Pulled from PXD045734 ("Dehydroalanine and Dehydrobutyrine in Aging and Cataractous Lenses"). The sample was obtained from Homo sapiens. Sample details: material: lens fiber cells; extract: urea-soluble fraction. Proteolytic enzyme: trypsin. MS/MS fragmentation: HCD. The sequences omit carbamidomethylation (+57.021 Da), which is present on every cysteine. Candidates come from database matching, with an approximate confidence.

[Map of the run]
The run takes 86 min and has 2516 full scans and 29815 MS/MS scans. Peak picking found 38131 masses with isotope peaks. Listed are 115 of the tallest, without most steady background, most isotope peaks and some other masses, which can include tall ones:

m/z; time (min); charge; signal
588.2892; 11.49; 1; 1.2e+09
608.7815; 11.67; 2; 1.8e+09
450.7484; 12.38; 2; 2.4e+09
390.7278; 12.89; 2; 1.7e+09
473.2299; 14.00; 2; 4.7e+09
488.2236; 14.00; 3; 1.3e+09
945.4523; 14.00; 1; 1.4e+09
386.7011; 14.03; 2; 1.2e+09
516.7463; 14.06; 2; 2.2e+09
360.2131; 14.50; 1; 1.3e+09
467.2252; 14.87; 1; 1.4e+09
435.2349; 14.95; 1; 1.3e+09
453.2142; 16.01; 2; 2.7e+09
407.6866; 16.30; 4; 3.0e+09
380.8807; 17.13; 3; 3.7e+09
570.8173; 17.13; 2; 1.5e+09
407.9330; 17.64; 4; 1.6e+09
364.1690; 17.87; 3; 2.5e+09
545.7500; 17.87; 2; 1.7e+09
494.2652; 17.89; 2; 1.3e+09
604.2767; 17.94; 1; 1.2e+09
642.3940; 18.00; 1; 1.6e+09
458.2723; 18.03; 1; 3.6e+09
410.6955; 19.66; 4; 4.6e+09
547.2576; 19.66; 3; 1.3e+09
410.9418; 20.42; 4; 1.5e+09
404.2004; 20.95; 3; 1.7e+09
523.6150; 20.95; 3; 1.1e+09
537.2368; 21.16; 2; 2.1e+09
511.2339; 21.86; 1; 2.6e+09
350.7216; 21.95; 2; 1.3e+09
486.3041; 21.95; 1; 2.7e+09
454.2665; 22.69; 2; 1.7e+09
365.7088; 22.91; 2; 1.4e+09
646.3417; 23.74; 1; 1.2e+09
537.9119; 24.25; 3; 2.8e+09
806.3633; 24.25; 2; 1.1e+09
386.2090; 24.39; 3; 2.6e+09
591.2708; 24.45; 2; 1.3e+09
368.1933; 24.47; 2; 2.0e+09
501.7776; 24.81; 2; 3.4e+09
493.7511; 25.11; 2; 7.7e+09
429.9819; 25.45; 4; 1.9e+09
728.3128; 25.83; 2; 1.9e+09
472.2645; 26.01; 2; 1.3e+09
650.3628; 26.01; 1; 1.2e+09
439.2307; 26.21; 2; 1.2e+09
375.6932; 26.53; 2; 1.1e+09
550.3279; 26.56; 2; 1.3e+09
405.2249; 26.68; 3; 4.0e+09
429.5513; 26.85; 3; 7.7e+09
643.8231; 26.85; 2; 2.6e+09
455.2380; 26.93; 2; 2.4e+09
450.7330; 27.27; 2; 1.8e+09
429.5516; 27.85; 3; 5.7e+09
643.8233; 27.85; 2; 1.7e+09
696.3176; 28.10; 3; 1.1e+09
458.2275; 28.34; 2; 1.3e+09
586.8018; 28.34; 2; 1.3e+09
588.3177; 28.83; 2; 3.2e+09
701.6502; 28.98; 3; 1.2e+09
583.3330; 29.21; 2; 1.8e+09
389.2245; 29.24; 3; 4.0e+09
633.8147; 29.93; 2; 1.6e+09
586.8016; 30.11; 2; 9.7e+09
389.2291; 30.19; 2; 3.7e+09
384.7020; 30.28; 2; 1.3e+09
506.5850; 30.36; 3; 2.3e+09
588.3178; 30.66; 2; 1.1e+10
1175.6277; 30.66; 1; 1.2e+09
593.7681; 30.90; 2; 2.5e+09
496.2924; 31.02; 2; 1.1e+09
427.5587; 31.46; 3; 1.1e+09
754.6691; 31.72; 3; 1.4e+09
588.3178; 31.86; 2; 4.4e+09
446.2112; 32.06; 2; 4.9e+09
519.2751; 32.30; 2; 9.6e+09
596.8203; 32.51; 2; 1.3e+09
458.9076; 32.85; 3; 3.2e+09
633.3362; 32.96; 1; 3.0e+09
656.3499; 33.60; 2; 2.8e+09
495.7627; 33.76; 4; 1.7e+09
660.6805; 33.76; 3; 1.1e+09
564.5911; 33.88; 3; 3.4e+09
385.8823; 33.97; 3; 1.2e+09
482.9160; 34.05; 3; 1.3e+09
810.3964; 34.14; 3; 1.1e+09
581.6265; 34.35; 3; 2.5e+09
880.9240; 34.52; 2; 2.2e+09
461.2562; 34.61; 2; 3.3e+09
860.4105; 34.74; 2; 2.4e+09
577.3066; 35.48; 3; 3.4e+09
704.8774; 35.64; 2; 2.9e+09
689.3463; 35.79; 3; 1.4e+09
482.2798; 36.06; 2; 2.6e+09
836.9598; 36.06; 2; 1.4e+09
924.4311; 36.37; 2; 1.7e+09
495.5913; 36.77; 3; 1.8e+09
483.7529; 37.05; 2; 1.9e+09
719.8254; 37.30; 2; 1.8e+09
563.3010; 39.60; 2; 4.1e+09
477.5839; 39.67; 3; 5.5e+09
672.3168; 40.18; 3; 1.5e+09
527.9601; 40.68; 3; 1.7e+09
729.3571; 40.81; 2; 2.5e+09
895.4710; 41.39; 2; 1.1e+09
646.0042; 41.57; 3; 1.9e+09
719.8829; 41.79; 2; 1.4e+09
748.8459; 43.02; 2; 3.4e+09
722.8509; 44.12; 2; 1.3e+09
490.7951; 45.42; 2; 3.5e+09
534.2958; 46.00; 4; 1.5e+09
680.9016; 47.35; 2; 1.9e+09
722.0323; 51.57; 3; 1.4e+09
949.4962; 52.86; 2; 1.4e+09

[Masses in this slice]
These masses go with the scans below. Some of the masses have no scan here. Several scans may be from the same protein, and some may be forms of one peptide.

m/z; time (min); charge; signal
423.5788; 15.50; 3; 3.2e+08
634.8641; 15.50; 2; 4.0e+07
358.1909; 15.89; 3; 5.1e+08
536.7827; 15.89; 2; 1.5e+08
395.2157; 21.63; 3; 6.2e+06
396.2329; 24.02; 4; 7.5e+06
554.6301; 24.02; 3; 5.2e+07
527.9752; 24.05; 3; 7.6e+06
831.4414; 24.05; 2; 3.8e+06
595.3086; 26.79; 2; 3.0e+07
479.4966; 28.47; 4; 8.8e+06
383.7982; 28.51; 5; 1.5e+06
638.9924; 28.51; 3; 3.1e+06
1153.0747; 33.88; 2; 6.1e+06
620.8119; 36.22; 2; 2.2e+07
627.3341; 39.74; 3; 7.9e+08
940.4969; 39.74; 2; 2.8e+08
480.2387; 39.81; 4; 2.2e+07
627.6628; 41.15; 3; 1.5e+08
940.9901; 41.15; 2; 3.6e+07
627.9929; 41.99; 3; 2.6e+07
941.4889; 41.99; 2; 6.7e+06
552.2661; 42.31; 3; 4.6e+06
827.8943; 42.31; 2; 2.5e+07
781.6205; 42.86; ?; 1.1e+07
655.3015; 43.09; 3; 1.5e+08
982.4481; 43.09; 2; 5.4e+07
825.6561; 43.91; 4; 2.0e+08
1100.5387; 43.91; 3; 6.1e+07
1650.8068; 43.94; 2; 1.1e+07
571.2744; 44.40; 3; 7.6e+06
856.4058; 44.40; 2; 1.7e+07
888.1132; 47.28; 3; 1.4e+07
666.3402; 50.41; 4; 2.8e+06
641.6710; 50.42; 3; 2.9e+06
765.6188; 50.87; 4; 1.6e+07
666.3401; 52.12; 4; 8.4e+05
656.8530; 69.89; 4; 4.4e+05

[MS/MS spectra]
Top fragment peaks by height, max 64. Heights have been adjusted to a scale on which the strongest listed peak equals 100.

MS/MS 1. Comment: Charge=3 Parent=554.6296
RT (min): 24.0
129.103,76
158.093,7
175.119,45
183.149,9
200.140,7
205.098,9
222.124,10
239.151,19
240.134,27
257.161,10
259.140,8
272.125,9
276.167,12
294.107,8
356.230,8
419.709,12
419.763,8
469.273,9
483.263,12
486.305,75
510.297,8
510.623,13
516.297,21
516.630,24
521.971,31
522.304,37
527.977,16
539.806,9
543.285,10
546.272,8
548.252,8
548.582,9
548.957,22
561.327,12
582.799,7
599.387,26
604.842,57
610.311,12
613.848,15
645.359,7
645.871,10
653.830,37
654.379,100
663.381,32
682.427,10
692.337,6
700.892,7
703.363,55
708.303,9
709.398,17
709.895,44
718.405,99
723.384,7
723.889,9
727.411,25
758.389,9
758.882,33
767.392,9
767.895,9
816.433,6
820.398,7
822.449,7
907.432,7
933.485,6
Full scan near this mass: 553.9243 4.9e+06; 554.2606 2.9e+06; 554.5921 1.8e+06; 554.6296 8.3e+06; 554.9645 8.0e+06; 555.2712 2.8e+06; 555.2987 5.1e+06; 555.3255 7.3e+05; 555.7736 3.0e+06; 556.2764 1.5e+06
Call: KQVSGPERT[+79.9663]IPITR - confident
Identified fragments:
ion	m/z
y1-NH3	158.093
y1	175.119
b2-H2O	239.151
b2-NH3	240.134
b2	257.161
y2-NH3	259.140
y2	276.167
b3	356.230
y7-H3PO4++	419.763
y4-NH3	469.273
y4	486.305
p-H3PO4+++	521.971
p-H3PO4+++ isotope	522.304
b10-H3PO4++	539.806
p-NH3+++	548.957
y10-H3PO4++	561.327
y5	599.387
y11-H3PO4++	604.842
y10++	610.311
y11++	653.830
y12-H3PO4++	654.379
y6-H3PO4	682.427
y12++	703.363
y13-H3PO4++	718.405
y13-H2O++	758.389
y13-NH3++	758.882
y13++	767.392
y13++ isotope	767.895

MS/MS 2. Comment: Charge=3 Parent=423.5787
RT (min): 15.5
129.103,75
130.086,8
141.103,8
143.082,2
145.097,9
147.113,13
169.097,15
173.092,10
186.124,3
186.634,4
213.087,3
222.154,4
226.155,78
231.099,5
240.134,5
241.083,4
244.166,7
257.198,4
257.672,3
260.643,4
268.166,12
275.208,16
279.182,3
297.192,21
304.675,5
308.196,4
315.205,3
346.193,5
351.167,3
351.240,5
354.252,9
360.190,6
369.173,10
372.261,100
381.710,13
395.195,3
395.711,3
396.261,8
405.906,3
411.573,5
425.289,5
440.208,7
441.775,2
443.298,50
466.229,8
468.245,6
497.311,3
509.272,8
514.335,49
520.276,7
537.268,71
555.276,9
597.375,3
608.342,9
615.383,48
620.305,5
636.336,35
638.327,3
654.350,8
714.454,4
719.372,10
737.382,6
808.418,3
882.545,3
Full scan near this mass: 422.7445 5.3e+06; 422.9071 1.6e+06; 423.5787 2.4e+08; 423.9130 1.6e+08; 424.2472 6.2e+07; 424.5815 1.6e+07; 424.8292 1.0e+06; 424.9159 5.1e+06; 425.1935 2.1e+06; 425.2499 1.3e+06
Call: EEKPAVTAAPKK - confident
Identified fragments:
ion	m/z
y1-H2O	129.103
y1-NH3	130.086
PA-CO internal	141.103
AA internal	143.082
TA-CO internal	145.097
y1	147.113
PA internal	169.097
TA internal	173.092
y3++	186.634
y4++	222.154
KP internal	226.155
a2	231.099
AAP internal	240.134
b2-H2O	241.083
y2-H2O	257.198
y5++	257.672
PAV internal	268.166
y2	275.208
KPA internal	297.192
y6++	308.196
y3-H2O	354.252
b3-H2O	369.173
y3	372.261
KPAV internal	396.261
y4-H2O	425.289
y9++	441.775
y4	443.298
b4-H2O	466.229
y5-NH3	497.311
y5	514.335
b5-H2O	537.268
b5	555.276
y6-H2O	597.375
y6	615.383
b6-H2O	636.336
b6	654.350
y7	714.454
b7-H2O	737.382
b8-H2O	808.418
y9	882.545

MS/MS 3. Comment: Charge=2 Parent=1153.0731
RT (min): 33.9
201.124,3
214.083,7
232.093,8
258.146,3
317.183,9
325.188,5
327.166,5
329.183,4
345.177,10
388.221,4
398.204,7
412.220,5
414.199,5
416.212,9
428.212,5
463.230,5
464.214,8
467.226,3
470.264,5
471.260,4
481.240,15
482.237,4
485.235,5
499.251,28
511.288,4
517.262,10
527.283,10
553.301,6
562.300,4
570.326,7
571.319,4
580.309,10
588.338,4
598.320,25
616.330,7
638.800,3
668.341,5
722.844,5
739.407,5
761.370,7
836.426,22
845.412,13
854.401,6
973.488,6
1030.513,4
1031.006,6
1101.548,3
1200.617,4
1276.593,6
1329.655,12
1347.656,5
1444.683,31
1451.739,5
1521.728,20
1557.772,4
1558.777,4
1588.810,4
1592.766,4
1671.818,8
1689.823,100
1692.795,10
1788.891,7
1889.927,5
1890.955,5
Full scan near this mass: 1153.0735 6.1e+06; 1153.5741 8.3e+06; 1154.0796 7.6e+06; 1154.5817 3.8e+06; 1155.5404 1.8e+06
Call: SSGLATVPAPGLERDHGAVEDLGG - probable
Identified fragments:
ion	m/z
TV internal	201.124
b3-H2O	214.083
b3	232.093
SGL internal	258.146
a4	317.183
b4-H2O	327.166
SGLA internal	329.183
b4	345.177
a5	388.221
b5-H2O	398.204
b5	416.212
b6-H2O	499.251
b6	517.262
a7	588.338
b7-H2O	598.320
b7	616.330
PGLERD internal	668.341
y15++	761.370
y17++	845.412
y9	854.401
b21++	1030.513
b21++ isotope	1031.006
b15	1451.739
y15	1521.728
b16	1588.810
y16	1592.766
y17-H2O	1671.818
y17	1689.823
y18	1788.891
y19	1889.927

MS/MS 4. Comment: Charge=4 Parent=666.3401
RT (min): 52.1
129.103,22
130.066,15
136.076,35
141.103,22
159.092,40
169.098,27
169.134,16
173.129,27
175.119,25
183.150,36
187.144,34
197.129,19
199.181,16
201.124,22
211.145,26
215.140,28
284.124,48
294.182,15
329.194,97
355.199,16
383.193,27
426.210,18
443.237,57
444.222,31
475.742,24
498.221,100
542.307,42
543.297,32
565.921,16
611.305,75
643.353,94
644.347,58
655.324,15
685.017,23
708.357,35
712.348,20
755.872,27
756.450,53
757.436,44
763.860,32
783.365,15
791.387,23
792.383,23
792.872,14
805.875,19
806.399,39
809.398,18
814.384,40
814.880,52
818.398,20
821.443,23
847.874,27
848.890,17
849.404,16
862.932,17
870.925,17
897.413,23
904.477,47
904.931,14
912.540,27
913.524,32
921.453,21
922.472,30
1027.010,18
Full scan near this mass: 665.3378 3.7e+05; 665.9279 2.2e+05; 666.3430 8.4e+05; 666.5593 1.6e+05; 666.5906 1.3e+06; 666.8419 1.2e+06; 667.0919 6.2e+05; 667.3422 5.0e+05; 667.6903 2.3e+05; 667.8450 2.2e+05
Call: IPADVDPLTITSSLSSDGVLTVNGPR, carrying a potassium ion in place of a proton (+37.956 Da) at an undetermined site - probable
Identified fragments:
ion	m/z
PA-CO internal	141.103
PA internal	169.098
SL-CO internal	173.129
y1	175.119
a2	183.150
LT-CO internal	187.144
LT-H2O internal	197.129
SL internal	201.124
b2	211.145
LT internal	215.140
PAD internal	284.124
y3	329.194
PADV internal	383.193
y4-NH3	426.210
y4	443.237
PADVD internal	498.221
y5	542.307
b6	611.305
y6	643.353
b7	708.357
y15++	763.860
y16-NH3++	805.875
y16++	814.384
y16++ isotope	814.880
b8	821.443
y17++	870.925
b9-H2O	904.477
y18++	921.453

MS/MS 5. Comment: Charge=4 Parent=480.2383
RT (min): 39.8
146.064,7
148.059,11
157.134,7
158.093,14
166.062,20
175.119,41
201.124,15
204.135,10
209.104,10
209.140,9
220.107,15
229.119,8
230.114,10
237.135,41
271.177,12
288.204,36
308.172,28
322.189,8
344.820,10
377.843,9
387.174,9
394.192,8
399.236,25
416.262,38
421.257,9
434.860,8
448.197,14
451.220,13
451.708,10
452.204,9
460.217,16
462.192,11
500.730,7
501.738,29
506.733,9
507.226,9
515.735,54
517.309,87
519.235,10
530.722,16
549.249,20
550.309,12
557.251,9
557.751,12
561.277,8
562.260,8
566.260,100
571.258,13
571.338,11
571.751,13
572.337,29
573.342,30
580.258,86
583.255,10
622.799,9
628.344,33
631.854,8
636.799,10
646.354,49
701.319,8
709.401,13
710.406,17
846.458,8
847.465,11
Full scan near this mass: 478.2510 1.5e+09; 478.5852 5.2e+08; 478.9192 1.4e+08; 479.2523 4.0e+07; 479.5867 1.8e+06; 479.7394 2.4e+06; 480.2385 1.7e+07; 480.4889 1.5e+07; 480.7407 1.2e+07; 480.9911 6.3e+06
Call: no reliable match

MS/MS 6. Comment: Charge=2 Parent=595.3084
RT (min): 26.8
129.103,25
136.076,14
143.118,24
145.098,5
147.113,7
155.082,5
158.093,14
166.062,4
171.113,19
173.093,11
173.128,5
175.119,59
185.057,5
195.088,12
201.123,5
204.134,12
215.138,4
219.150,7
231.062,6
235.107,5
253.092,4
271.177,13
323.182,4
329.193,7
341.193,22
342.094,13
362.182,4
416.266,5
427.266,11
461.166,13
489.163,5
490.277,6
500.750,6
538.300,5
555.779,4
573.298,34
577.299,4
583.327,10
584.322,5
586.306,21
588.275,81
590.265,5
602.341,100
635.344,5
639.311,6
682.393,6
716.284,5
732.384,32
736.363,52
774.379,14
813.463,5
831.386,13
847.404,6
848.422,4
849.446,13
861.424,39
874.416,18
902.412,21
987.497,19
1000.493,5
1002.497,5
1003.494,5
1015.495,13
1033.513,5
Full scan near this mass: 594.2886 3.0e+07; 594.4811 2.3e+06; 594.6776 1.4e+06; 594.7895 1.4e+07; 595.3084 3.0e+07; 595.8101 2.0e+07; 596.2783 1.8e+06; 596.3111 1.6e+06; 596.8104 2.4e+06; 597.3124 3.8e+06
Call: ATRSGN[+0.9840]WGALR - confident
Identified fragments:
ion	m/z
a2	145.098
b2-H2O	155.082
y1-NH3	158.093
b2	173.093
y1	175.119
y2-NH3	271.177
b3	329.193
y4	416.266
y9-NH3++	500.750
p-H2O++	586.306
b6	588.275
y5	602.341
b8	831.386
y8	861.424
a9	874.416
b9	902.412
a10	987.497
y9-NH3	1000.493
b10	1015.495

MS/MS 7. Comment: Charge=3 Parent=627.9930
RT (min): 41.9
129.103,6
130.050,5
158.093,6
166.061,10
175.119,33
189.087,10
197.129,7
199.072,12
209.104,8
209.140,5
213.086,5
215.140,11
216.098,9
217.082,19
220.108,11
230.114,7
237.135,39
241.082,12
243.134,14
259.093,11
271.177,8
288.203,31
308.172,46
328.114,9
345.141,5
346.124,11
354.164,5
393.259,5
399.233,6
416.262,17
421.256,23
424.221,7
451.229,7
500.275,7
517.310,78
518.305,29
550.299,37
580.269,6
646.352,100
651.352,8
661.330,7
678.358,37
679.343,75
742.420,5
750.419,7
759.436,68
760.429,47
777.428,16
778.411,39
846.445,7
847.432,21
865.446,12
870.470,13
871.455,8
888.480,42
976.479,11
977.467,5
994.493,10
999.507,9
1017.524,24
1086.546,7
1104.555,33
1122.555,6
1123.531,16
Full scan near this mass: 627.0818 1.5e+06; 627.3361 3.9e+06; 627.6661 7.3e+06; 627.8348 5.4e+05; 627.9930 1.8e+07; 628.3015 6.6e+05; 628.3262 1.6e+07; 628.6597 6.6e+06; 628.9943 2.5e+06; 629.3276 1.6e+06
Call: VHALEQ[+0.9840]VSQ[+0.9840]ELETQLR - probable
Identified fragments:
ion	m/z
y1-NH3	158.093
y1	175.119
SQ[+0.9840]-CO internal	189.087
SQ[+0.9840]-H2O internal	199.072
HA internal	209.104
a2	209.140
LE-CO internal	215.140
SQ[+0.9840] internal	217.082
TQ internal	230.114
b2	237.135
EQ[+0.9840]-H2O internal	241.082
LE internal	243.134
EQ[+0.9840] internal	259.093
y2-NH3	271.177
y2	288.203
b3	308.172
SQ[+0.9840]E-H2O internal	328.114
SQ[+0.9840]E internal	346.124
a4	393.259
y3-NH3	399.233
y3	416.262
b4	421.256
b8-H2O++	424.221
HALE internal	451.229
y4	517.310
b5	550.299
y5	646.352
a6	651.352
b6-H2O	661.330
b6	679.343
a7	750.419
y6	759.436
b7	778.411
b8-H2O	847.432
b8	865.446
y7-H2O	870.470
y7-NH3	871.455
y7	888.480
b9-H2O	976.479
b9-NH3	977.467
b9	994.493
y8-H2O	999.507
y8	1017.524
y9-H2O	1086.546
y9	1104.555
b10	1123.531

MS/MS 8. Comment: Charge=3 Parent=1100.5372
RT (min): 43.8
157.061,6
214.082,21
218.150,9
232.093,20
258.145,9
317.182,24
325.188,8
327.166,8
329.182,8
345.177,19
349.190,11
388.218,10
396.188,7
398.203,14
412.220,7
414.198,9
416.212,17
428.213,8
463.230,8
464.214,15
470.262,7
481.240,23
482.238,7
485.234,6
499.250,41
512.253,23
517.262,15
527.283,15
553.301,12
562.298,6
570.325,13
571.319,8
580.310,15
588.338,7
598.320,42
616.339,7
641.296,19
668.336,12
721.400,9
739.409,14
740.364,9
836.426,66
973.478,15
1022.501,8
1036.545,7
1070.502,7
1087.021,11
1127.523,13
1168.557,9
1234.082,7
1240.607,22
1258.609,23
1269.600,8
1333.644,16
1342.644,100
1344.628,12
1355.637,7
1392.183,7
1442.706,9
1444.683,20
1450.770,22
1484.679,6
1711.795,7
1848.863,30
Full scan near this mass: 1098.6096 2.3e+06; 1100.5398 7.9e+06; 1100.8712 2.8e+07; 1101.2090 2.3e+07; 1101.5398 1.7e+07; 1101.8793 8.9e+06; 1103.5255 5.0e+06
Against scan 3, this peptide measures about 994.46 Da heavier. Recurring here: scan 3's b3, b4, b5 and b6. Moved by the same mass, divided by the ion's charge: scan 3's y9 to 1848.863 (y17 here), y15++ to 1258.609 (y23++ here), y17++ to 1342.644 (y25++ here).
Call: SSGLATVPAPGLERDHGAVEDLGGCLVEYMAK - confident
Identified fragments:
ion	m/z
b2-H2O	157.061
b3-H2O	214.082
y2	218.150
b3	232.093
SGL internal	258.145
a4	317.182
b4-H2O	327.166
SGLA internal	329.182
b4	345.177
y3	349.190
a5	388.218
b5-H2O	398.203
b5	416.212
b6-H2O	499.250
y4	512.253
b6	517.262
b7-H2O	598.320
y5	641.296
PGLERD internal	668.336
y6	740.364
y7-NH3	836.426
y9	1070.502
y10	1127.523
y11	1240.607
y23++	1258.609
y25-H2O++	1333.644
y25++	1342.644
y12	1355.637
y26++	1392.183
y27++	1442.706
y13	1484.679
y16	1711.795
y17	1848.863

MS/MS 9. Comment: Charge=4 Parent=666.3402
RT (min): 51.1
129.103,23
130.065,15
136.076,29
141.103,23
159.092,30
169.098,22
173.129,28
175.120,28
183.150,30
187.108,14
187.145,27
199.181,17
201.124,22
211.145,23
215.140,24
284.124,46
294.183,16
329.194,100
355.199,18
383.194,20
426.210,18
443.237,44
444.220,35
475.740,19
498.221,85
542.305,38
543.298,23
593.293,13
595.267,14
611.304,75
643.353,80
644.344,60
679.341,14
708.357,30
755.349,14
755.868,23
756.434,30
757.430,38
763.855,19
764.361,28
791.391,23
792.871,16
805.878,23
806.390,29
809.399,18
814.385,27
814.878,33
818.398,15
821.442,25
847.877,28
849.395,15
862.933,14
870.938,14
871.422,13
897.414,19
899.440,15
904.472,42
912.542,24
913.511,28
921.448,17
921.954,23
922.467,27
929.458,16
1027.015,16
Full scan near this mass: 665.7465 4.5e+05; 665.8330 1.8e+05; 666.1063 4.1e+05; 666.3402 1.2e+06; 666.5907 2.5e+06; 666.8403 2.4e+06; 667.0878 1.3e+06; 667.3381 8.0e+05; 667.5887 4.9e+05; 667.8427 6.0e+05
The same precursor as scan 4. Recurring here: scan 4's y1, y3, y4, y5, y6, y16++, y17++ and y18++.
Call: IPADVDPLTITSSLSSDGVLTVNGPR and a potassium ion in place of a proton (+37.956 Da), position not fixed by the fragments - probable
Identified fragments:
ion	m/z
PA-CO internal	141.103
PA internal	169.098
SL-CO internal	173.129
y1	175.120
a2	183.150
LT-CO internal	187.145
SL internal	201.124
b2	211.145
LT internal	215.140
PAD internal	284.124
y3	329.194
PADV internal	383.194
y4-NH3	426.210
y4	443.237
PADVD internal	498.221
y5	542.305
b6-H2O	593.293
b6	611.304
y6	643.353
b7	708.357
y15-NH3++	755.349
y7	756.434
y16-NH3++	805.878
y16++	814.385
b8	821.442
y17++	870.938
b9-H2O	904.472
y18++	921.448
y18++ isotope	921.954

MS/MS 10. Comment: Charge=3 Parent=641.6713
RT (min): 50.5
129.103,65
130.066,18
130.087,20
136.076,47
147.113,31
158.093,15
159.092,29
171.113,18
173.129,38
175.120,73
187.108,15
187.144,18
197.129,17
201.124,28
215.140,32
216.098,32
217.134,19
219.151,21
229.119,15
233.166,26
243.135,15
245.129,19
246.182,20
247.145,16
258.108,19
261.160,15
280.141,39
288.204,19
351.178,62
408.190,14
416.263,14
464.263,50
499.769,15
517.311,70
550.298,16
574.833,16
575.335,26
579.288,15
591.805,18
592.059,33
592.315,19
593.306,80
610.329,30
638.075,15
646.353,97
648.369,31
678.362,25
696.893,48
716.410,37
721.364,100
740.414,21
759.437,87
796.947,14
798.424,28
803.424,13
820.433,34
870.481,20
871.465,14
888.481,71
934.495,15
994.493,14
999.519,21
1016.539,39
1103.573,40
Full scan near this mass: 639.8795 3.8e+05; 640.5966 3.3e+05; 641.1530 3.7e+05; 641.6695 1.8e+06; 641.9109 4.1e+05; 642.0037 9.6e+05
Relative to scan 7, the neutral mass is about 41.03 Da heavier. The peaks in common include scan 7's y1, y2, y3, y4, y5, y6 and y7.
Call: [+43.0058]-VHALEQVSQELETQLR - probable
Identified fragments:
ion	m/z
y1-NH3	158.093
y1	175.120
VS internal	187.108
LE-CO internal	215.140
SQ internal	216.098
LE internal	243.135
EQ internal	258.108
b2	280.141
y2	288.204
b3	351.178
y3	416.263
b4	464.263
y8-H2O++	499.769
y4	517.311
b5	593.306
y5	646.353
b6	721.364
y6	759.437
b7	820.433
y7	888.481
y8-NH3	999.519
y8	1016.539
y9	1103.573

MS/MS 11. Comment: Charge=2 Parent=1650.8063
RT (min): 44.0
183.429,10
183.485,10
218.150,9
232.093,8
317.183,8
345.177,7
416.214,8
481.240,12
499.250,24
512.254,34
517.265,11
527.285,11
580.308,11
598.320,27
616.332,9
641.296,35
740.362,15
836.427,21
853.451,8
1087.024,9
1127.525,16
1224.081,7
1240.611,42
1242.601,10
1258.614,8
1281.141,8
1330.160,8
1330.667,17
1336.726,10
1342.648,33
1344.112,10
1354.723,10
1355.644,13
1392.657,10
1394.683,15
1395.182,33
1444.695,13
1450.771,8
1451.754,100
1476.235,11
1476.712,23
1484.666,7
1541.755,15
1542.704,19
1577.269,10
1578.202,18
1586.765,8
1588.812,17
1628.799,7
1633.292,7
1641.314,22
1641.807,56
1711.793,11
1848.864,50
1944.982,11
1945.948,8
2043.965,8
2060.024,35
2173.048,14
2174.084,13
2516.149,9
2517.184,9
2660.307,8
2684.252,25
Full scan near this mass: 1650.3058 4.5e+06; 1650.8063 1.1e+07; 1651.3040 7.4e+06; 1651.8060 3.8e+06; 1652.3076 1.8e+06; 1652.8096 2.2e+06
Call: SSGLATVPAPGLERDHGAVEDLGGCLVEYMAK with an M+1 precursor - confident
Identified fragments:
ion	m/z
y2	218.150
b3	232.093
a4	317.183
b4	345.177
b5	416.214
b6-H2O	499.250
y4	512.254
b6	517.265
b7-H2O	598.320
b7	616.332
y5	641.296
y6	740.362
y7-NH3	836.427
y7	853.451
y10	1127.525
b25++	1224.081
y11	1240.611
y23++	1258.614
b27++	1330.160
b27++ isotope	1330.667
b14	1336.726
y25++	1342.648
y12	1355.644
b28++	1394.683
b28++ isotope	1395.182
b15	1451.754
b29++	1476.235
y13	1484.666
b30++	1541.755
b31++	1577.269
b16	1588.812
b17-NH3	1628.799
p-H2O++	1641.314
p-NH3++	1641.807
y16	1711.793
y17	1848.864
b20	1944.982
b21	2060.024
y25	2684.252

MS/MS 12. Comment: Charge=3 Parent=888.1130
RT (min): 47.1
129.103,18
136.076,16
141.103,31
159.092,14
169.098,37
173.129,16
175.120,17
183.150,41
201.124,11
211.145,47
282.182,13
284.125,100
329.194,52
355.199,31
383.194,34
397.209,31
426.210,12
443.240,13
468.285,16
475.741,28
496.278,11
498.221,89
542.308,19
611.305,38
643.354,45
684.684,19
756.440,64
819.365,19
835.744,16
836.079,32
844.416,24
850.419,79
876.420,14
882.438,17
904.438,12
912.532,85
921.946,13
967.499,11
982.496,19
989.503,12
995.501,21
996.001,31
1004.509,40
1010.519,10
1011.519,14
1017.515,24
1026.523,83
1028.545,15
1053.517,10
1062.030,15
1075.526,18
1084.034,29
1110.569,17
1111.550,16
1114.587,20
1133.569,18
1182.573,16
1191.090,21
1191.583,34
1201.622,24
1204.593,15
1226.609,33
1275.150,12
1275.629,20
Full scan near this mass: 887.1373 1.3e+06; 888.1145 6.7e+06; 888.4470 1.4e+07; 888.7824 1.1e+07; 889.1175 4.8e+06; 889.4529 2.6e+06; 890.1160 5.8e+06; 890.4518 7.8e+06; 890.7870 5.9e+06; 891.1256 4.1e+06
Call: unidentified

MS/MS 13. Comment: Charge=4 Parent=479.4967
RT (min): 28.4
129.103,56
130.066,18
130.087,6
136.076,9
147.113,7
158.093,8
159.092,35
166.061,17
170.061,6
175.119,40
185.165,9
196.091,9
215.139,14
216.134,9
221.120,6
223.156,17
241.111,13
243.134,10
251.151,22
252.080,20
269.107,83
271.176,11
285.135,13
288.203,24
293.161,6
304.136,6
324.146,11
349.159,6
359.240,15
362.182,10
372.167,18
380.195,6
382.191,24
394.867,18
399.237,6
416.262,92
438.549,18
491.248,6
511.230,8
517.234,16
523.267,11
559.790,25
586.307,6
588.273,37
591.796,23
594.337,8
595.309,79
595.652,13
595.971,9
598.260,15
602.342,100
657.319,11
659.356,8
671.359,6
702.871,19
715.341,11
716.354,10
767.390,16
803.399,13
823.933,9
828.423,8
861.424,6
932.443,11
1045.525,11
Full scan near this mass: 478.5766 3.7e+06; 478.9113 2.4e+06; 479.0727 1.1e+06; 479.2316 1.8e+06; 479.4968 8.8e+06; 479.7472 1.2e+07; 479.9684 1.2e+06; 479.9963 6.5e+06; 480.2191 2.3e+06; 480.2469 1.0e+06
Relative to scan 6, this peptide measures about 725.36 Da heavier. Shared peaks include that scan's y1, y4, y5 and y8.
Call: MHLESKATRSGN[+0.9840]WGALR - probable
Identified fragments:
ion	m/z
y1-NH3	158.093
immonium W	159.092
y1	175.119
LE-CO internal	215.139
SK internal	216.134
HL-CO internal	223.156
a2	241.111
LE internal	243.134
HL internal	251.151
b2	269.107
y2-NH3	271.176
y2	288.203
y5-NH3++	293.161
y3	359.240
HLE-H2O internal	362.182
HLE internal	380.195
b3	382.191
y4-NH3	399.237
y4	416.262
b12+++	438.549
b4	511.230
y10++	559.790
y11-H2O++	586.307
y11++	595.309
b5	598.260
y5	602.342
b12++	657.319
y12++	659.356
y13++	702.871
y14++	767.390
y15++	823.933
y8	861.424

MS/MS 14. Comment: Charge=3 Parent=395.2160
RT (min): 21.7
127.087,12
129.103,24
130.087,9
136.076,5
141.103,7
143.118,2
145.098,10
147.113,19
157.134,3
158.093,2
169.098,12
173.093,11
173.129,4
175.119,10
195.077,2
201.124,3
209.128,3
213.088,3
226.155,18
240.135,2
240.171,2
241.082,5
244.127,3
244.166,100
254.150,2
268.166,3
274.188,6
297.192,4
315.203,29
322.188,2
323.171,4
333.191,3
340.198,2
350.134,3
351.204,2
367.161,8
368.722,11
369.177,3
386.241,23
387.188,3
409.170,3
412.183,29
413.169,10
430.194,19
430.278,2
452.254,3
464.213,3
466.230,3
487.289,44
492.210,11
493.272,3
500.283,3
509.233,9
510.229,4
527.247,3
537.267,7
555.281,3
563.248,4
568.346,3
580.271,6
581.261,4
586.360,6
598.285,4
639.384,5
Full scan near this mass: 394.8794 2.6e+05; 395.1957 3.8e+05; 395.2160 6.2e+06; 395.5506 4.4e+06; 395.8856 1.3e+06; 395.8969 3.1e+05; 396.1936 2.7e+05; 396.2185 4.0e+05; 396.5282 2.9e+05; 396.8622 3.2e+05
Call: EEK[+43.0058]PAVTAAPK - likely; else [+43.0058]-EEKPAVTAAPK - unlikely
Identified fragments under the best match:
ion	m/z
y1-H2O	129.103
y1-NH3	130.087
PA-CO internal	141.103
TA-CO internal	145.098
y1	147.113
PA internal	169.098
TA internal	173.093
VT-CO internal	173.129
VT internal	201.124
y2-H2O	226.155
AAP internal	240.135
b2-H2O	241.082
y2	244.166
PAV internal	268.166
y3-H2O	297.192
y3	315.203
K[+43.0058]PA internal	340.198
y8-H2O++	368.722
y4	386.241
b3-H2O	412.183
b3-NH3	413.169
b3	430.194
y5	487.289
b4-H2O	509.233
b4	527.247
y6-H2O	568.346
b5-H2O	580.271
b5-NH3	581.261
y6	586.360
b5	598.285
y7-H2O	639.384

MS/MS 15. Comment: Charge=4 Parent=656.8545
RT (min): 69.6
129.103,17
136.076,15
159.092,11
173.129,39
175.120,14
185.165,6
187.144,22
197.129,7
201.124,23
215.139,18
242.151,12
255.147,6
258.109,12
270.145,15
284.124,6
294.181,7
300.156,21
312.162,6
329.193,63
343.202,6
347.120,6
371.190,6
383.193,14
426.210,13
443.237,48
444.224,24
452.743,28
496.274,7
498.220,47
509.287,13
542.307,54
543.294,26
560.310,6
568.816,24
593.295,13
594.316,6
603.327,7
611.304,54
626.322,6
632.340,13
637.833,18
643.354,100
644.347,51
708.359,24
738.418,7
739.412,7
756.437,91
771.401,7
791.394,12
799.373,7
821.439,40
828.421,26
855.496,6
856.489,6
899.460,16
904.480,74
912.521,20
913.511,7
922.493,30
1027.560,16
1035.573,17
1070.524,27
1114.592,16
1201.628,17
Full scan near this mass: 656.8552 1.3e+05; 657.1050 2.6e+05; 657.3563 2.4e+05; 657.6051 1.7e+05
Against scan 4, the neutral mass is about 37.94 Da lighter. The peaks in common include scan 4's b6, b7, b8, y1, y3, y4, y5 and y6.
Call: IPADVDPLTITSSLSSDGVLTVNGPR - probable
Identified fragments:
ion	m/z
SL-CO internal	173.129
y1	175.120
LT-CO internal	187.144
LT-H2O internal	197.129
SL internal	201.124
LT internal	215.139
y2-NH3	255.147
PAD internal	284.124
y3-NH3	312.162
y3	329.193
SSDG internal	347.120
PADV internal	383.193
y4-NH3	426.210
y4	443.237
b5	496.274
PADVD internal	498.220
y5	542.307
b6-H2O	593.295
b6	611.304
y6-NH3	626.322
y6	643.354
b7	708.359
y7-H2O	738.418
y7-NH3	739.412
y7	756.437
b8	821.439
y8	855.496
b9-H2O	904.480
y9	912.521
b9	922.493
y10	1027.560
b10	1035.573
y11	1114.592
y12	1201.628

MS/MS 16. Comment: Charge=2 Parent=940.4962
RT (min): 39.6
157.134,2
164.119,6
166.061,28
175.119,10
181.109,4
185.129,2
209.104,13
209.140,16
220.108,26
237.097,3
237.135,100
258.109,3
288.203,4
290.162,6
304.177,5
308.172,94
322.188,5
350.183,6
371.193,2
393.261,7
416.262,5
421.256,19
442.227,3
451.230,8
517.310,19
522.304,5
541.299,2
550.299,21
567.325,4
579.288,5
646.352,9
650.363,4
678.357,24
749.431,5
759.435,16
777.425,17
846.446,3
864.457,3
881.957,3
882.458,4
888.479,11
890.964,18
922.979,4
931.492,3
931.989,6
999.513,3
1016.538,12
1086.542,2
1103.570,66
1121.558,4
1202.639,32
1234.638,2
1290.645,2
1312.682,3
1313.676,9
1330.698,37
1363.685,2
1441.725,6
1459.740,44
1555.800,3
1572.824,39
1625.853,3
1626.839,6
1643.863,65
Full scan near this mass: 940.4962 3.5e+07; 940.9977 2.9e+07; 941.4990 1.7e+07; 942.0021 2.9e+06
Against scan 7, this peptide measures about 1.98 Da lighter. Shared peaks include scan 7's b5, y1, y2, y3, y4, y5, y6 and y7. Shifted by that mass: scan 7's b10 to 1121.558.
Call: VHALEQVSQELETQLR - confident
Identified fragments:
ion	m/z
AL-CO internal	157.134
y1	175.119
HA-CO internal	181.109
AL internal	185.129
HA internal	209.104
a2	209.140
b2	237.135
EQ internal	258.109
y2	288.203
b3-H2O	290.162
b3	308.172
HAL internal	322.188
LEQ internal	371.193
a4	393.261
y3	416.262
b4	421.256
ALEQ internal	442.227
HALE internal	451.230
y4	517.310
a5	522.304
b5	550.299
y5	646.352
a6	650.363
b6	678.357
a7	749.431
y6	759.435
b7	777.425
b8-H2O	846.446
b8	864.457
y15-H2O++	881.957
y15-NH3++	882.458
y7	888.479
y15++	890.964
p-H2O++	931.492
p-NH3++	931.989
y8-NH3	999.513
y8	1016.538
y9-NH3	1086.542
y9	1103.570
b10	1121.558
y10	1202.639
b11	1234.638
y11-H2O	1312.682
y11-NH3	1313.676
y11	1330.698
b12	1363.685
y12-H2O	1441.725
y12	1459.740
y13-NH3	1555.800
y13	1572.824
y14-H2O	1625.853
y14-NH3	1626.839
y14	1643.863

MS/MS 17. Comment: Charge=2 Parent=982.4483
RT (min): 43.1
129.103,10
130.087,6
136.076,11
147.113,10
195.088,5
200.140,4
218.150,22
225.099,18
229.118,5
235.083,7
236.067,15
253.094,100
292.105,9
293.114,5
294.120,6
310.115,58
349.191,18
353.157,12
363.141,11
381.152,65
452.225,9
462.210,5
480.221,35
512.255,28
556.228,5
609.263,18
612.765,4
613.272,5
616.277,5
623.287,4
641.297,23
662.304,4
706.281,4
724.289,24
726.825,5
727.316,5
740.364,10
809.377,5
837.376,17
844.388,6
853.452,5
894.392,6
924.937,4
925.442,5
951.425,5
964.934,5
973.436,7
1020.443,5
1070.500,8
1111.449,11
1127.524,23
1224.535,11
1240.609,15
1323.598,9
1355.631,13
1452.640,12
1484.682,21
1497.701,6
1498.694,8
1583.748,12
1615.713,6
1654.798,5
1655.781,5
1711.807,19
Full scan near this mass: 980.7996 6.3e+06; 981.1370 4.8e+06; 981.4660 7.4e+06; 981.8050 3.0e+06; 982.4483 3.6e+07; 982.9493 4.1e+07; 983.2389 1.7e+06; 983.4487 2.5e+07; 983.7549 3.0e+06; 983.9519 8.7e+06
Relative to scan 8, this peptide measures about 1335.71 Da lighter. Shared peaks include scan 8's y5, y6, y9, y10, y11, y12, y13 and y16.
Call: DHGAVEDLGGCLVEYMAK - confident
Identified fragments:
ion	m/z
y1-H2O	129.103
y1-NH3	130.087
immonium Y	136.076
y1	147.113
HG internal	195.088
y2-H2O	200.140
y2	218.150
a2	225.099
VE internal	229.118
b2-H2O	235.083
b2	253.094
b3-H2O	292.105
EY internal	293.114
b3	310.115
y3	349.191
a4	353.157
b4-H2O	363.141
b4	381.152
a5	452.225
b5-H2O	462.210
b5	480.221
y4	512.255
b11++	556.228
b6	609.263
b12++	612.765
b12++ isotope	613.272
y5-H2O	623.287
y5	641.297
b13++	662.304
b7-H2O	706.281
b7	724.289
b14++	726.825
y6	740.364
a8	809.377
b8	837.376
y7	853.452
b9	894.392
y17++	924.937
y17++ isotope	925.442
b10	951.425
p-H2O++	973.436
y9	1070.500
b11	1111.449
y10	1127.524
b12	1224.535
y11	1240.609
b13	1323.598
y12	1355.631
b14	1452.640
y13	1484.682
y14	1583.748
b15	1615.713
y15	1654.798
y16	1711.807

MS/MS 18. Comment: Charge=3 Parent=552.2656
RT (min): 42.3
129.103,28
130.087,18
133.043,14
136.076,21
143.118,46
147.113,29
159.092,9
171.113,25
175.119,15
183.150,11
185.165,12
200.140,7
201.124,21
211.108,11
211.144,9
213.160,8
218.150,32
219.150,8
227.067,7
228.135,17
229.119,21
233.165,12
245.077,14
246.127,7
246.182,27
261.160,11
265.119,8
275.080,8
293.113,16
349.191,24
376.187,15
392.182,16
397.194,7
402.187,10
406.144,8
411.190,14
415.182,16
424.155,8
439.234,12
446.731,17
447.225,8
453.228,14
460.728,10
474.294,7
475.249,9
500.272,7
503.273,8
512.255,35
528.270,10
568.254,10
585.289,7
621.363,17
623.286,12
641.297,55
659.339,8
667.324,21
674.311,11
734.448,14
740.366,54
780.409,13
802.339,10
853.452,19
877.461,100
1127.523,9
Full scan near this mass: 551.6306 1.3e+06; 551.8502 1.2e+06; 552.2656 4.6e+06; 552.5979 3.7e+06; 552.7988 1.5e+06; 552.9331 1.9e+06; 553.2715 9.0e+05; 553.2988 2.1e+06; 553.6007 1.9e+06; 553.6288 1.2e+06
Relative to scan 17, the neutral mass is about 309.11 Da lighter. Shared peaks include scan 17's y1, y2, y3, y4, y5, y6, y7 and y10. Moved by the same mass: scan 17's b5 to 171.113 (b2 here), b7 to 415.182 (b4 here), b8 to 528.270 (b5 here), b9 to 585.289 (b6 here), b11 to 802.339 (b8 here).
Call: AVEDLGGCLVEYMAK - confident
Identified fragments:
ion	m/z
y1-H2O	129.103
y1-NH3	130.087
immonium C(cam)	133.043
immonium Y	136.076
a2	143.118
y1	147.113
b2	171.113
LV-CO internal	185.165
y2-H2O	200.140
y2-NH3	201.124
VE-H2O internal	211.108
LV internal	213.160
y2	218.150
ED-H2O internal	227.067
LGG internal	228.135
VE internal	229.119
ED internal	245.077
EY-CO internal	265.119
GGC internal	275.080
EY internal	293.113
y3	349.191
VEY internal	392.182
EYM-H2O internal	406.144
b4	415.182
EYM internal	424.155
a5	500.272
y4	512.255
b5	528.270
b6	585.289
y5-H2O	623.286
y5	641.297
y6	740.366
b8	802.339
y7	853.452
y10	1127.523

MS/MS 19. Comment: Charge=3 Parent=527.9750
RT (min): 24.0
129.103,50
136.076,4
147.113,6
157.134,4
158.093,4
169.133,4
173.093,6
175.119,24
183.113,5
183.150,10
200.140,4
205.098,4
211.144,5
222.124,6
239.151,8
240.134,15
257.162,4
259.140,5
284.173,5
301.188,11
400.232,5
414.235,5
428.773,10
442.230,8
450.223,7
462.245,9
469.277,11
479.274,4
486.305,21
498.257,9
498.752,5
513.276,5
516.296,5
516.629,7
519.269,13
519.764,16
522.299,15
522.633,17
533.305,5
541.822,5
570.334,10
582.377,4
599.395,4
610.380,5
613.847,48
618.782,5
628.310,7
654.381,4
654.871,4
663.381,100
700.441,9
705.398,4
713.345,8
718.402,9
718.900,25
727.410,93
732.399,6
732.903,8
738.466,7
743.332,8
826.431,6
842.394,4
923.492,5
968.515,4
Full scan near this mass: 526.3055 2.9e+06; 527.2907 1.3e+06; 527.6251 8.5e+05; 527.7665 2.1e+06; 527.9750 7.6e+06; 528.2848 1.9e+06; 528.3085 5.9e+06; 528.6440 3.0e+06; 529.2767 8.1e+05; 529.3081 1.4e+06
Compared with scan 1, the neutral mass is about 79.96 Da lighter. The peaks in common include that scan's b2, y1, y4 and y5. Moved by the same mass, divided by the ion's charge: scan 1's y10++ to 570.334, y11++ to 613.847, y12++ to 663.381, y13++ to 727.410.
Call: KQVSGPERTIPITR - confident
Identified fragments:
ion	m/z
y1-NH3	158.093
y1	175.119
IP-CO internal	183.150
IP internal	211.144
b2-H2O	239.151
b2-NH3	240.134
b2	257.162
y2-NH3	259.140
y7++	428.773
y4-NH3	469.277
y4	486.305
p-NH3+++	522.299
p-NH3+++ isotope	522.633
y9-NH3++	533.305
y9++	541.822
y10++	570.334
y5	599.395
y11++	613.847
y12-H2O++	654.381
y12-NH3++	654.871
y12++	663.381
y6	700.441
y13-H2O++	718.402
y13-NH3++	718.900
y13++	727.410

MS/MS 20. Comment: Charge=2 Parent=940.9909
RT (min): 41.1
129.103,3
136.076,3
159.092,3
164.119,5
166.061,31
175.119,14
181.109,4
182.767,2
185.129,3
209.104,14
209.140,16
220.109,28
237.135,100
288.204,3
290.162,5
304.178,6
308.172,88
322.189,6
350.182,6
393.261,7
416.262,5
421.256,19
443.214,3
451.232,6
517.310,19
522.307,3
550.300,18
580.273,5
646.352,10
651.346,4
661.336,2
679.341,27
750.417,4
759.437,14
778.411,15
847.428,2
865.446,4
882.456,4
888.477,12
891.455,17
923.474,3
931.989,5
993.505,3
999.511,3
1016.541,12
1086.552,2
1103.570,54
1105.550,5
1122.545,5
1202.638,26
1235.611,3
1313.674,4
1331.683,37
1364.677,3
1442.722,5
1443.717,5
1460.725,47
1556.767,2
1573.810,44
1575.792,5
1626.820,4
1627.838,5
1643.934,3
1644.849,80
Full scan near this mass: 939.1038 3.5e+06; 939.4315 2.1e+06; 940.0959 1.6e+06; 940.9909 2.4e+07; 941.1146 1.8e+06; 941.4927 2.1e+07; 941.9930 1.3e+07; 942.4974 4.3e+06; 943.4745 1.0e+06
Compared with scan 7, this peptide measures about 0.99 Da lighter. Recurring here: that scan's b8, y1, y2, y3, y4, y5, y6 and y7. Moved by the same mass: that scan's b9 to 993.505, b10 to 1122.545, y8 to 1016.541, y9 to 1103.570.
Call: VHALEQ[+0.9840]VSQELETQLR - confident
Identified fragments:
ion	m/z
y1	175.119
HA-CO internal	181.109
AL internal	185.129
HA internal	209.104
a2	209.140
b2	237.135
y2	288.204
b3-H2O	290.162
b3	308.172
HAL internal	322.189
a4	393.261
y3	416.262
b4	421.256
ALEQ[+0.9840] internal	443.214
HALE internal	451.232
y4	517.310
a5	522.307
b5	550.300
y5	646.352
a6	651.346
b6-H2O	661.336
b6	679.341
a7	750.417
y6	759.437
b7	778.411
b8-H2O	847.428
b8	865.446
y15-H2O++	882.456
y7	888.477
y15++	891.455
p-H2O++	931.989
b9	993.505
y8-NH3	999.511
y8	1016.541
y9-NH3	1086.552
y9	1103.570
b10	1122.545
y10	1202.638
y11-H2O	1313.674
y11	1331.683
b12	1364.677
y12-H2O	1442.722
y12-H2O isotope	1443.717
y12	1460.725
y13	1573.810
y14	1644.849

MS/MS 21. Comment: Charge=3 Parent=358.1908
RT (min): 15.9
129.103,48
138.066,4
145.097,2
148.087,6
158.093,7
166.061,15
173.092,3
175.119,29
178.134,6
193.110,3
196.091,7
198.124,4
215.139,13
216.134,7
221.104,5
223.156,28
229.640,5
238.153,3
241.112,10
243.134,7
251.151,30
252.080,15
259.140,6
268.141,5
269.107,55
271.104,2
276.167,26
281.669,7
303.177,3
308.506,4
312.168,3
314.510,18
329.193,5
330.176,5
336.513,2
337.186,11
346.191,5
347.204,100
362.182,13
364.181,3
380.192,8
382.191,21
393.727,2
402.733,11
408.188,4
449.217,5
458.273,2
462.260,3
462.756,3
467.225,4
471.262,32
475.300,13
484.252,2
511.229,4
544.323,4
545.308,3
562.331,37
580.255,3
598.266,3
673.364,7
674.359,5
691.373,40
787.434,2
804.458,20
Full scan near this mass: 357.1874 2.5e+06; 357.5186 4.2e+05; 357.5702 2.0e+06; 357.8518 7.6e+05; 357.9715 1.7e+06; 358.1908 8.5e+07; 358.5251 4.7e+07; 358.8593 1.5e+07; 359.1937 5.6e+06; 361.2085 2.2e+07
Compared with scan 13, this peptide measures about 842.41 Da lighter. The peaks in common include scan 13's b2, b3, b4, b5 and y1. Moved by the same mass, divided by the ion's charge: that scan's y12++ to 238.153 (y4++ here), y13++ to 281.669 (y5++ here), y14++ to 346.191 (y6++ here), y15++ to 402.733 (y7++ here).
Call: MHLESKATR - confident
Identified fragments:
ion	m/z
AT-CO internal	145.097
y1-NH3	158.093
AT internal	173.092
y1	175.119
SK-H2O internal	198.124
LE-CO internal	215.139
SK internal	216.134
HL-CO internal	223.156
y4-NH3++	229.640
y4++	238.153
a2	241.112
LE internal	243.134
HL internal	251.151
y2-NH3	259.140
b2	269.107
y2	276.167
y5++	281.669
y8+++	314.510
y3-H2O	329.193
y3-NH3	330.176
y6-H2O++	337.186
y6++	346.191
y3	347.204
HLE-H2O internal	362.182
b3-H2O	364.181
HLE internal	380.192
b3	382.191
y7-H2O++	393.727
y7++	402.733
y4-NH3	458.273
y8-H2O++	462.260
HLES internal	467.225
y8++	471.262
y4	475.300
b4	511.229
y5-H2O	544.323
y5-NH3	545.308
y5	562.331
b5-H2O	580.255
b5	598.266
y6-H2O	673.364
y6	691.373
y7-NH3	787.434
y7	804.458

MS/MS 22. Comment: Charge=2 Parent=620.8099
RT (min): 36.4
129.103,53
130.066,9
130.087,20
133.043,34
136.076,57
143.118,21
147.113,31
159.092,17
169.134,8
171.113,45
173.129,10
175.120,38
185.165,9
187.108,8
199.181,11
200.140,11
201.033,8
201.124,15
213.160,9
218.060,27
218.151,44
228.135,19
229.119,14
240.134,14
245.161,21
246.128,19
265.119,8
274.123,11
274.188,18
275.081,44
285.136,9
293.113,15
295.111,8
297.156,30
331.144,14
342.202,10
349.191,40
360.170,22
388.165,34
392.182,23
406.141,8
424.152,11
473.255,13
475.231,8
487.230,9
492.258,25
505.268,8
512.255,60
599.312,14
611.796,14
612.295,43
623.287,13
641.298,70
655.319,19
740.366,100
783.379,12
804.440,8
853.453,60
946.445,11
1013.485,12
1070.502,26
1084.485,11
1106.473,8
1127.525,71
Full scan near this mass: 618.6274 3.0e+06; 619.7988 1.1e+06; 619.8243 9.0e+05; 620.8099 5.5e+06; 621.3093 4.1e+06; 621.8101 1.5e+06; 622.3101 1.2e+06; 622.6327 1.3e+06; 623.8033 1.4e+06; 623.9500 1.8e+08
Against scan 18, the neutral mass is about 414.17 Da lighter. Recurring here: that scan's y1, y2, y3, y4, y5, y6, y7 and y10. Moved by the same mass: scan 18's b6 to 171.113 (b2 here), b8 to 388.165 (b4 here).
Call: LGGCLVEYMAK - confident
Identified fragments:
ion	m/z
y1-H2O	129.103
y1-NH3	130.087
immonium C(cam)	133.043
immonium Y	136.076
a2	143.118
y1	147.113
b2	171.113
LV-CO internal	185.165
a3	200.140
y2-NH3	201.124
LV internal	213.160
GC internal	218.060
y2	218.151
b3	228.135
VE internal	229.119
CL-CO internal	246.128
EY-CO internal	265.119
CL internal	274.123
GGC internal	275.081
EY internal	293.113
YM internal	295.111
GCL internal	331.144
LVE internal	342.202
y3	349.191
a4	360.170
b4	388.165
VEY internal	392.182
EYM-H2O internal	406.141
EYM internal	424.152
LVEY internal	505.268
y4	512.255
p-NH3++	612.295
y5-H2O	623.287
y5	641.298
y6	740.366
y7	853.453
y8	1013.485
y9	1070.502
y10	1127.525

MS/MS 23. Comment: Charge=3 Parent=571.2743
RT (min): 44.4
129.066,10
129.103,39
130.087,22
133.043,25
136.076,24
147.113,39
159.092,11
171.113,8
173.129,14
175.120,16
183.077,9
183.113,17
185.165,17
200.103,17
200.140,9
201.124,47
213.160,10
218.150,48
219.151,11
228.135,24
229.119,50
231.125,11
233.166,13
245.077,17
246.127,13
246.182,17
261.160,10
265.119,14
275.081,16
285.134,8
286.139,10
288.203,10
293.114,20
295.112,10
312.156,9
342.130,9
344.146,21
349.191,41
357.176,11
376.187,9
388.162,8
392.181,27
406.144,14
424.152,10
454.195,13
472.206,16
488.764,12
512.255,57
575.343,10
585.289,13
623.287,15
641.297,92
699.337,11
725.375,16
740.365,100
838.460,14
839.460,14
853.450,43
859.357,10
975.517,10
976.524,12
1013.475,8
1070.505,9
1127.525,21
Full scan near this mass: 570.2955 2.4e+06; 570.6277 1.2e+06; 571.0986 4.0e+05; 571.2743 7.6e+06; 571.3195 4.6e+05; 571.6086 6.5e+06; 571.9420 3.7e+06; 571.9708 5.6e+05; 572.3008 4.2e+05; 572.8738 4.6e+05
Relative to scan 18, this peptide measures about 57.03 Da heavier. The peaks in common include scan 18's y1, y2, y3, y4, y5, y6, y7 and y10. Moved by the same mass: that scan's b2 to 228.135 (b3 here), b4 to 472.206 (b5 here), b5 to 585.289 (b6 here), b8 to 859.357 (b9 here).
Call: GAVEDLGGCLVEYMAK - confident
Identified fragments:
ion	m/z
b2	129.066
y1-H2O	129.103
y1-NH3	130.087
immonium C(cam)	133.043
immonium Y	136.076
y1	147.113
AV internal	171.113
LV-CO internal	185.165
a3	200.140
y2-NH3	201.124
LV internal	213.160
y2	218.150
b3	228.135
VE internal	229.119
ED internal	245.077
EY-CO internal	265.119
GGC internal	275.081
DLG internal	286.139
EY internal	293.114
YM internal	295.112
VED internal	344.146
y3	349.191
b4	357.176
LGGC internal	388.162
VEY internal	392.181
EYM-H2O internal	406.144
EYM internal	424.152
b5-H2O	454.195
b5	472.206
y4	512.255
b6	585.289
y5-H2O	623.287
y5	641.297
b8	699.337
y6	740.365
y7	853.450
b9	859.357
y8	1013.475
y9	1070.505
y10	1127.525

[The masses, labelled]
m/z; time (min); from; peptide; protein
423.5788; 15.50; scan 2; EEKPAVTAAPKK; CRYAB
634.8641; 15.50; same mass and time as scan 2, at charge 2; EEKPAVTAAPKK; CRYAB
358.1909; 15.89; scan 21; MHLESKATR; BFSP2
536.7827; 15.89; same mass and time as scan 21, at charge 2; MHLESKATR; BFSP2
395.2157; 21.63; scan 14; EEK[+43.0058]PAVTAAPK (site uncertain); CRYAB
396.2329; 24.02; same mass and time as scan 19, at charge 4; KQVSGPERTIPITR; CRYAB
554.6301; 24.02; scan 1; KQVSGPERT[+79.9663]IPITR; CRYAB
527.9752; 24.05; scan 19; KQVSGPERTIPITR; CRYAB
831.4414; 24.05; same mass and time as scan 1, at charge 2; KQVSGPERT[+79.9663]IPITR; CRYAB
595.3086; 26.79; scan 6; ATRSGN[+0.9840]WGALR; BFSP2
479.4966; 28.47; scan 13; MHLESKATRSGN[+0.9840]WGALR; BFSP2
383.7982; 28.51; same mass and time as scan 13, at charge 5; MHLESKATRSGN[+0.9840]WGALR; BFSP2
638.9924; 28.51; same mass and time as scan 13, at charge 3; MHLESKATRSGN[+0.9840]WGALR; BFSP2
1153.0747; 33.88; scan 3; SSGLATVPAPGLERDHGAVEDLGG; BFSP2
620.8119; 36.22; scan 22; LGGCLVEYMAK; BFSP2
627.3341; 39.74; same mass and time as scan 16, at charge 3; VHALEQVSQELETQLR; BFSP2
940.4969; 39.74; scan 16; VHALEQVSQELETQLR; BFSP2
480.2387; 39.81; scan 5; not assigned; -
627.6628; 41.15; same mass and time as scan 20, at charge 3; VHALEQ[+0.9840]VSQELETQLR; BFSP2
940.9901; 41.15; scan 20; VHALEQ[+0.9840]VSQELETQLR; BFSP2
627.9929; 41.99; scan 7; VHALEQ[+0.9840]VSQ[+0.9840]ELETQLR; BFSP2
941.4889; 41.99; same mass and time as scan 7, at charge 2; VHALEQ[+0.9840]VSQ[+0.9840]ELETQLR; BFSP2
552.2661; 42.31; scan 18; AVEDLGGCLVEYMAK; BFSP2
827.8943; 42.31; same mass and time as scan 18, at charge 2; AVEDLGGCLVEYMAK; BFSP2
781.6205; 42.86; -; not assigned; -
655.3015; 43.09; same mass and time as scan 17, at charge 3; DHGAVEDLGGCLVEYMAK; BFSP2
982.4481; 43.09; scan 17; DHGAVEDLGGCLVEYMAK; BFSP2
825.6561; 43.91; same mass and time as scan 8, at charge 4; SSGLATVPAPGLERDHGAVEDLGGCLVEYMAK; BFSP2
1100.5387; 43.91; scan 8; SSGLATVPAPGLERDHGAVEDLGGCLVEYMAK; BFSP2
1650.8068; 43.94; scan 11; SSGLATVPAPGLERDHGAVEDLGGCLVEYMAK with an M+1 precursor; BFSP2
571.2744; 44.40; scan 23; GAVEDLGGCLVEYMAK; BFSP2
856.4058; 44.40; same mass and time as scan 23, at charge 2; GAVEDLGGCLVEYMAK; BFSP2
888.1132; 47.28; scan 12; not assigned; -
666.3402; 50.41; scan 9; IPADVDPLTITSSLSSDGVLTVNGPR + a potassium ion in place of a proton (+37.956 Da) (site open); CRYAB
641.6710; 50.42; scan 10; [+43.0058]-VHALEQVSQELETQLR; BFSP2
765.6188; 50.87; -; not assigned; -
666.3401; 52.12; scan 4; IPADVDPLTITSSLSSDGVLTVNGPR with a potassium ion in place of a proton (+37.956 Da); the site is not settled; CRYAB
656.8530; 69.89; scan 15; IPADVDPLTITSSLSSDGVLTVNGPR; CRYAB

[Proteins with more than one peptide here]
- Scans 1, 2, 4, 9, 14, 15 and 19: 4 peptides of Alpha-crystallin B chain (CRYAB, P02511). These scans cover residues 124-175 of its 175 residues.
- Scans 3, 6, 7, 8, 10, 11, 13, 16, 17, 18, 20, 21, 22 and 23: 10 peptides of Phakinin (BFSP2, Q13515). These scans cover residues 90-154 of its 415 residues.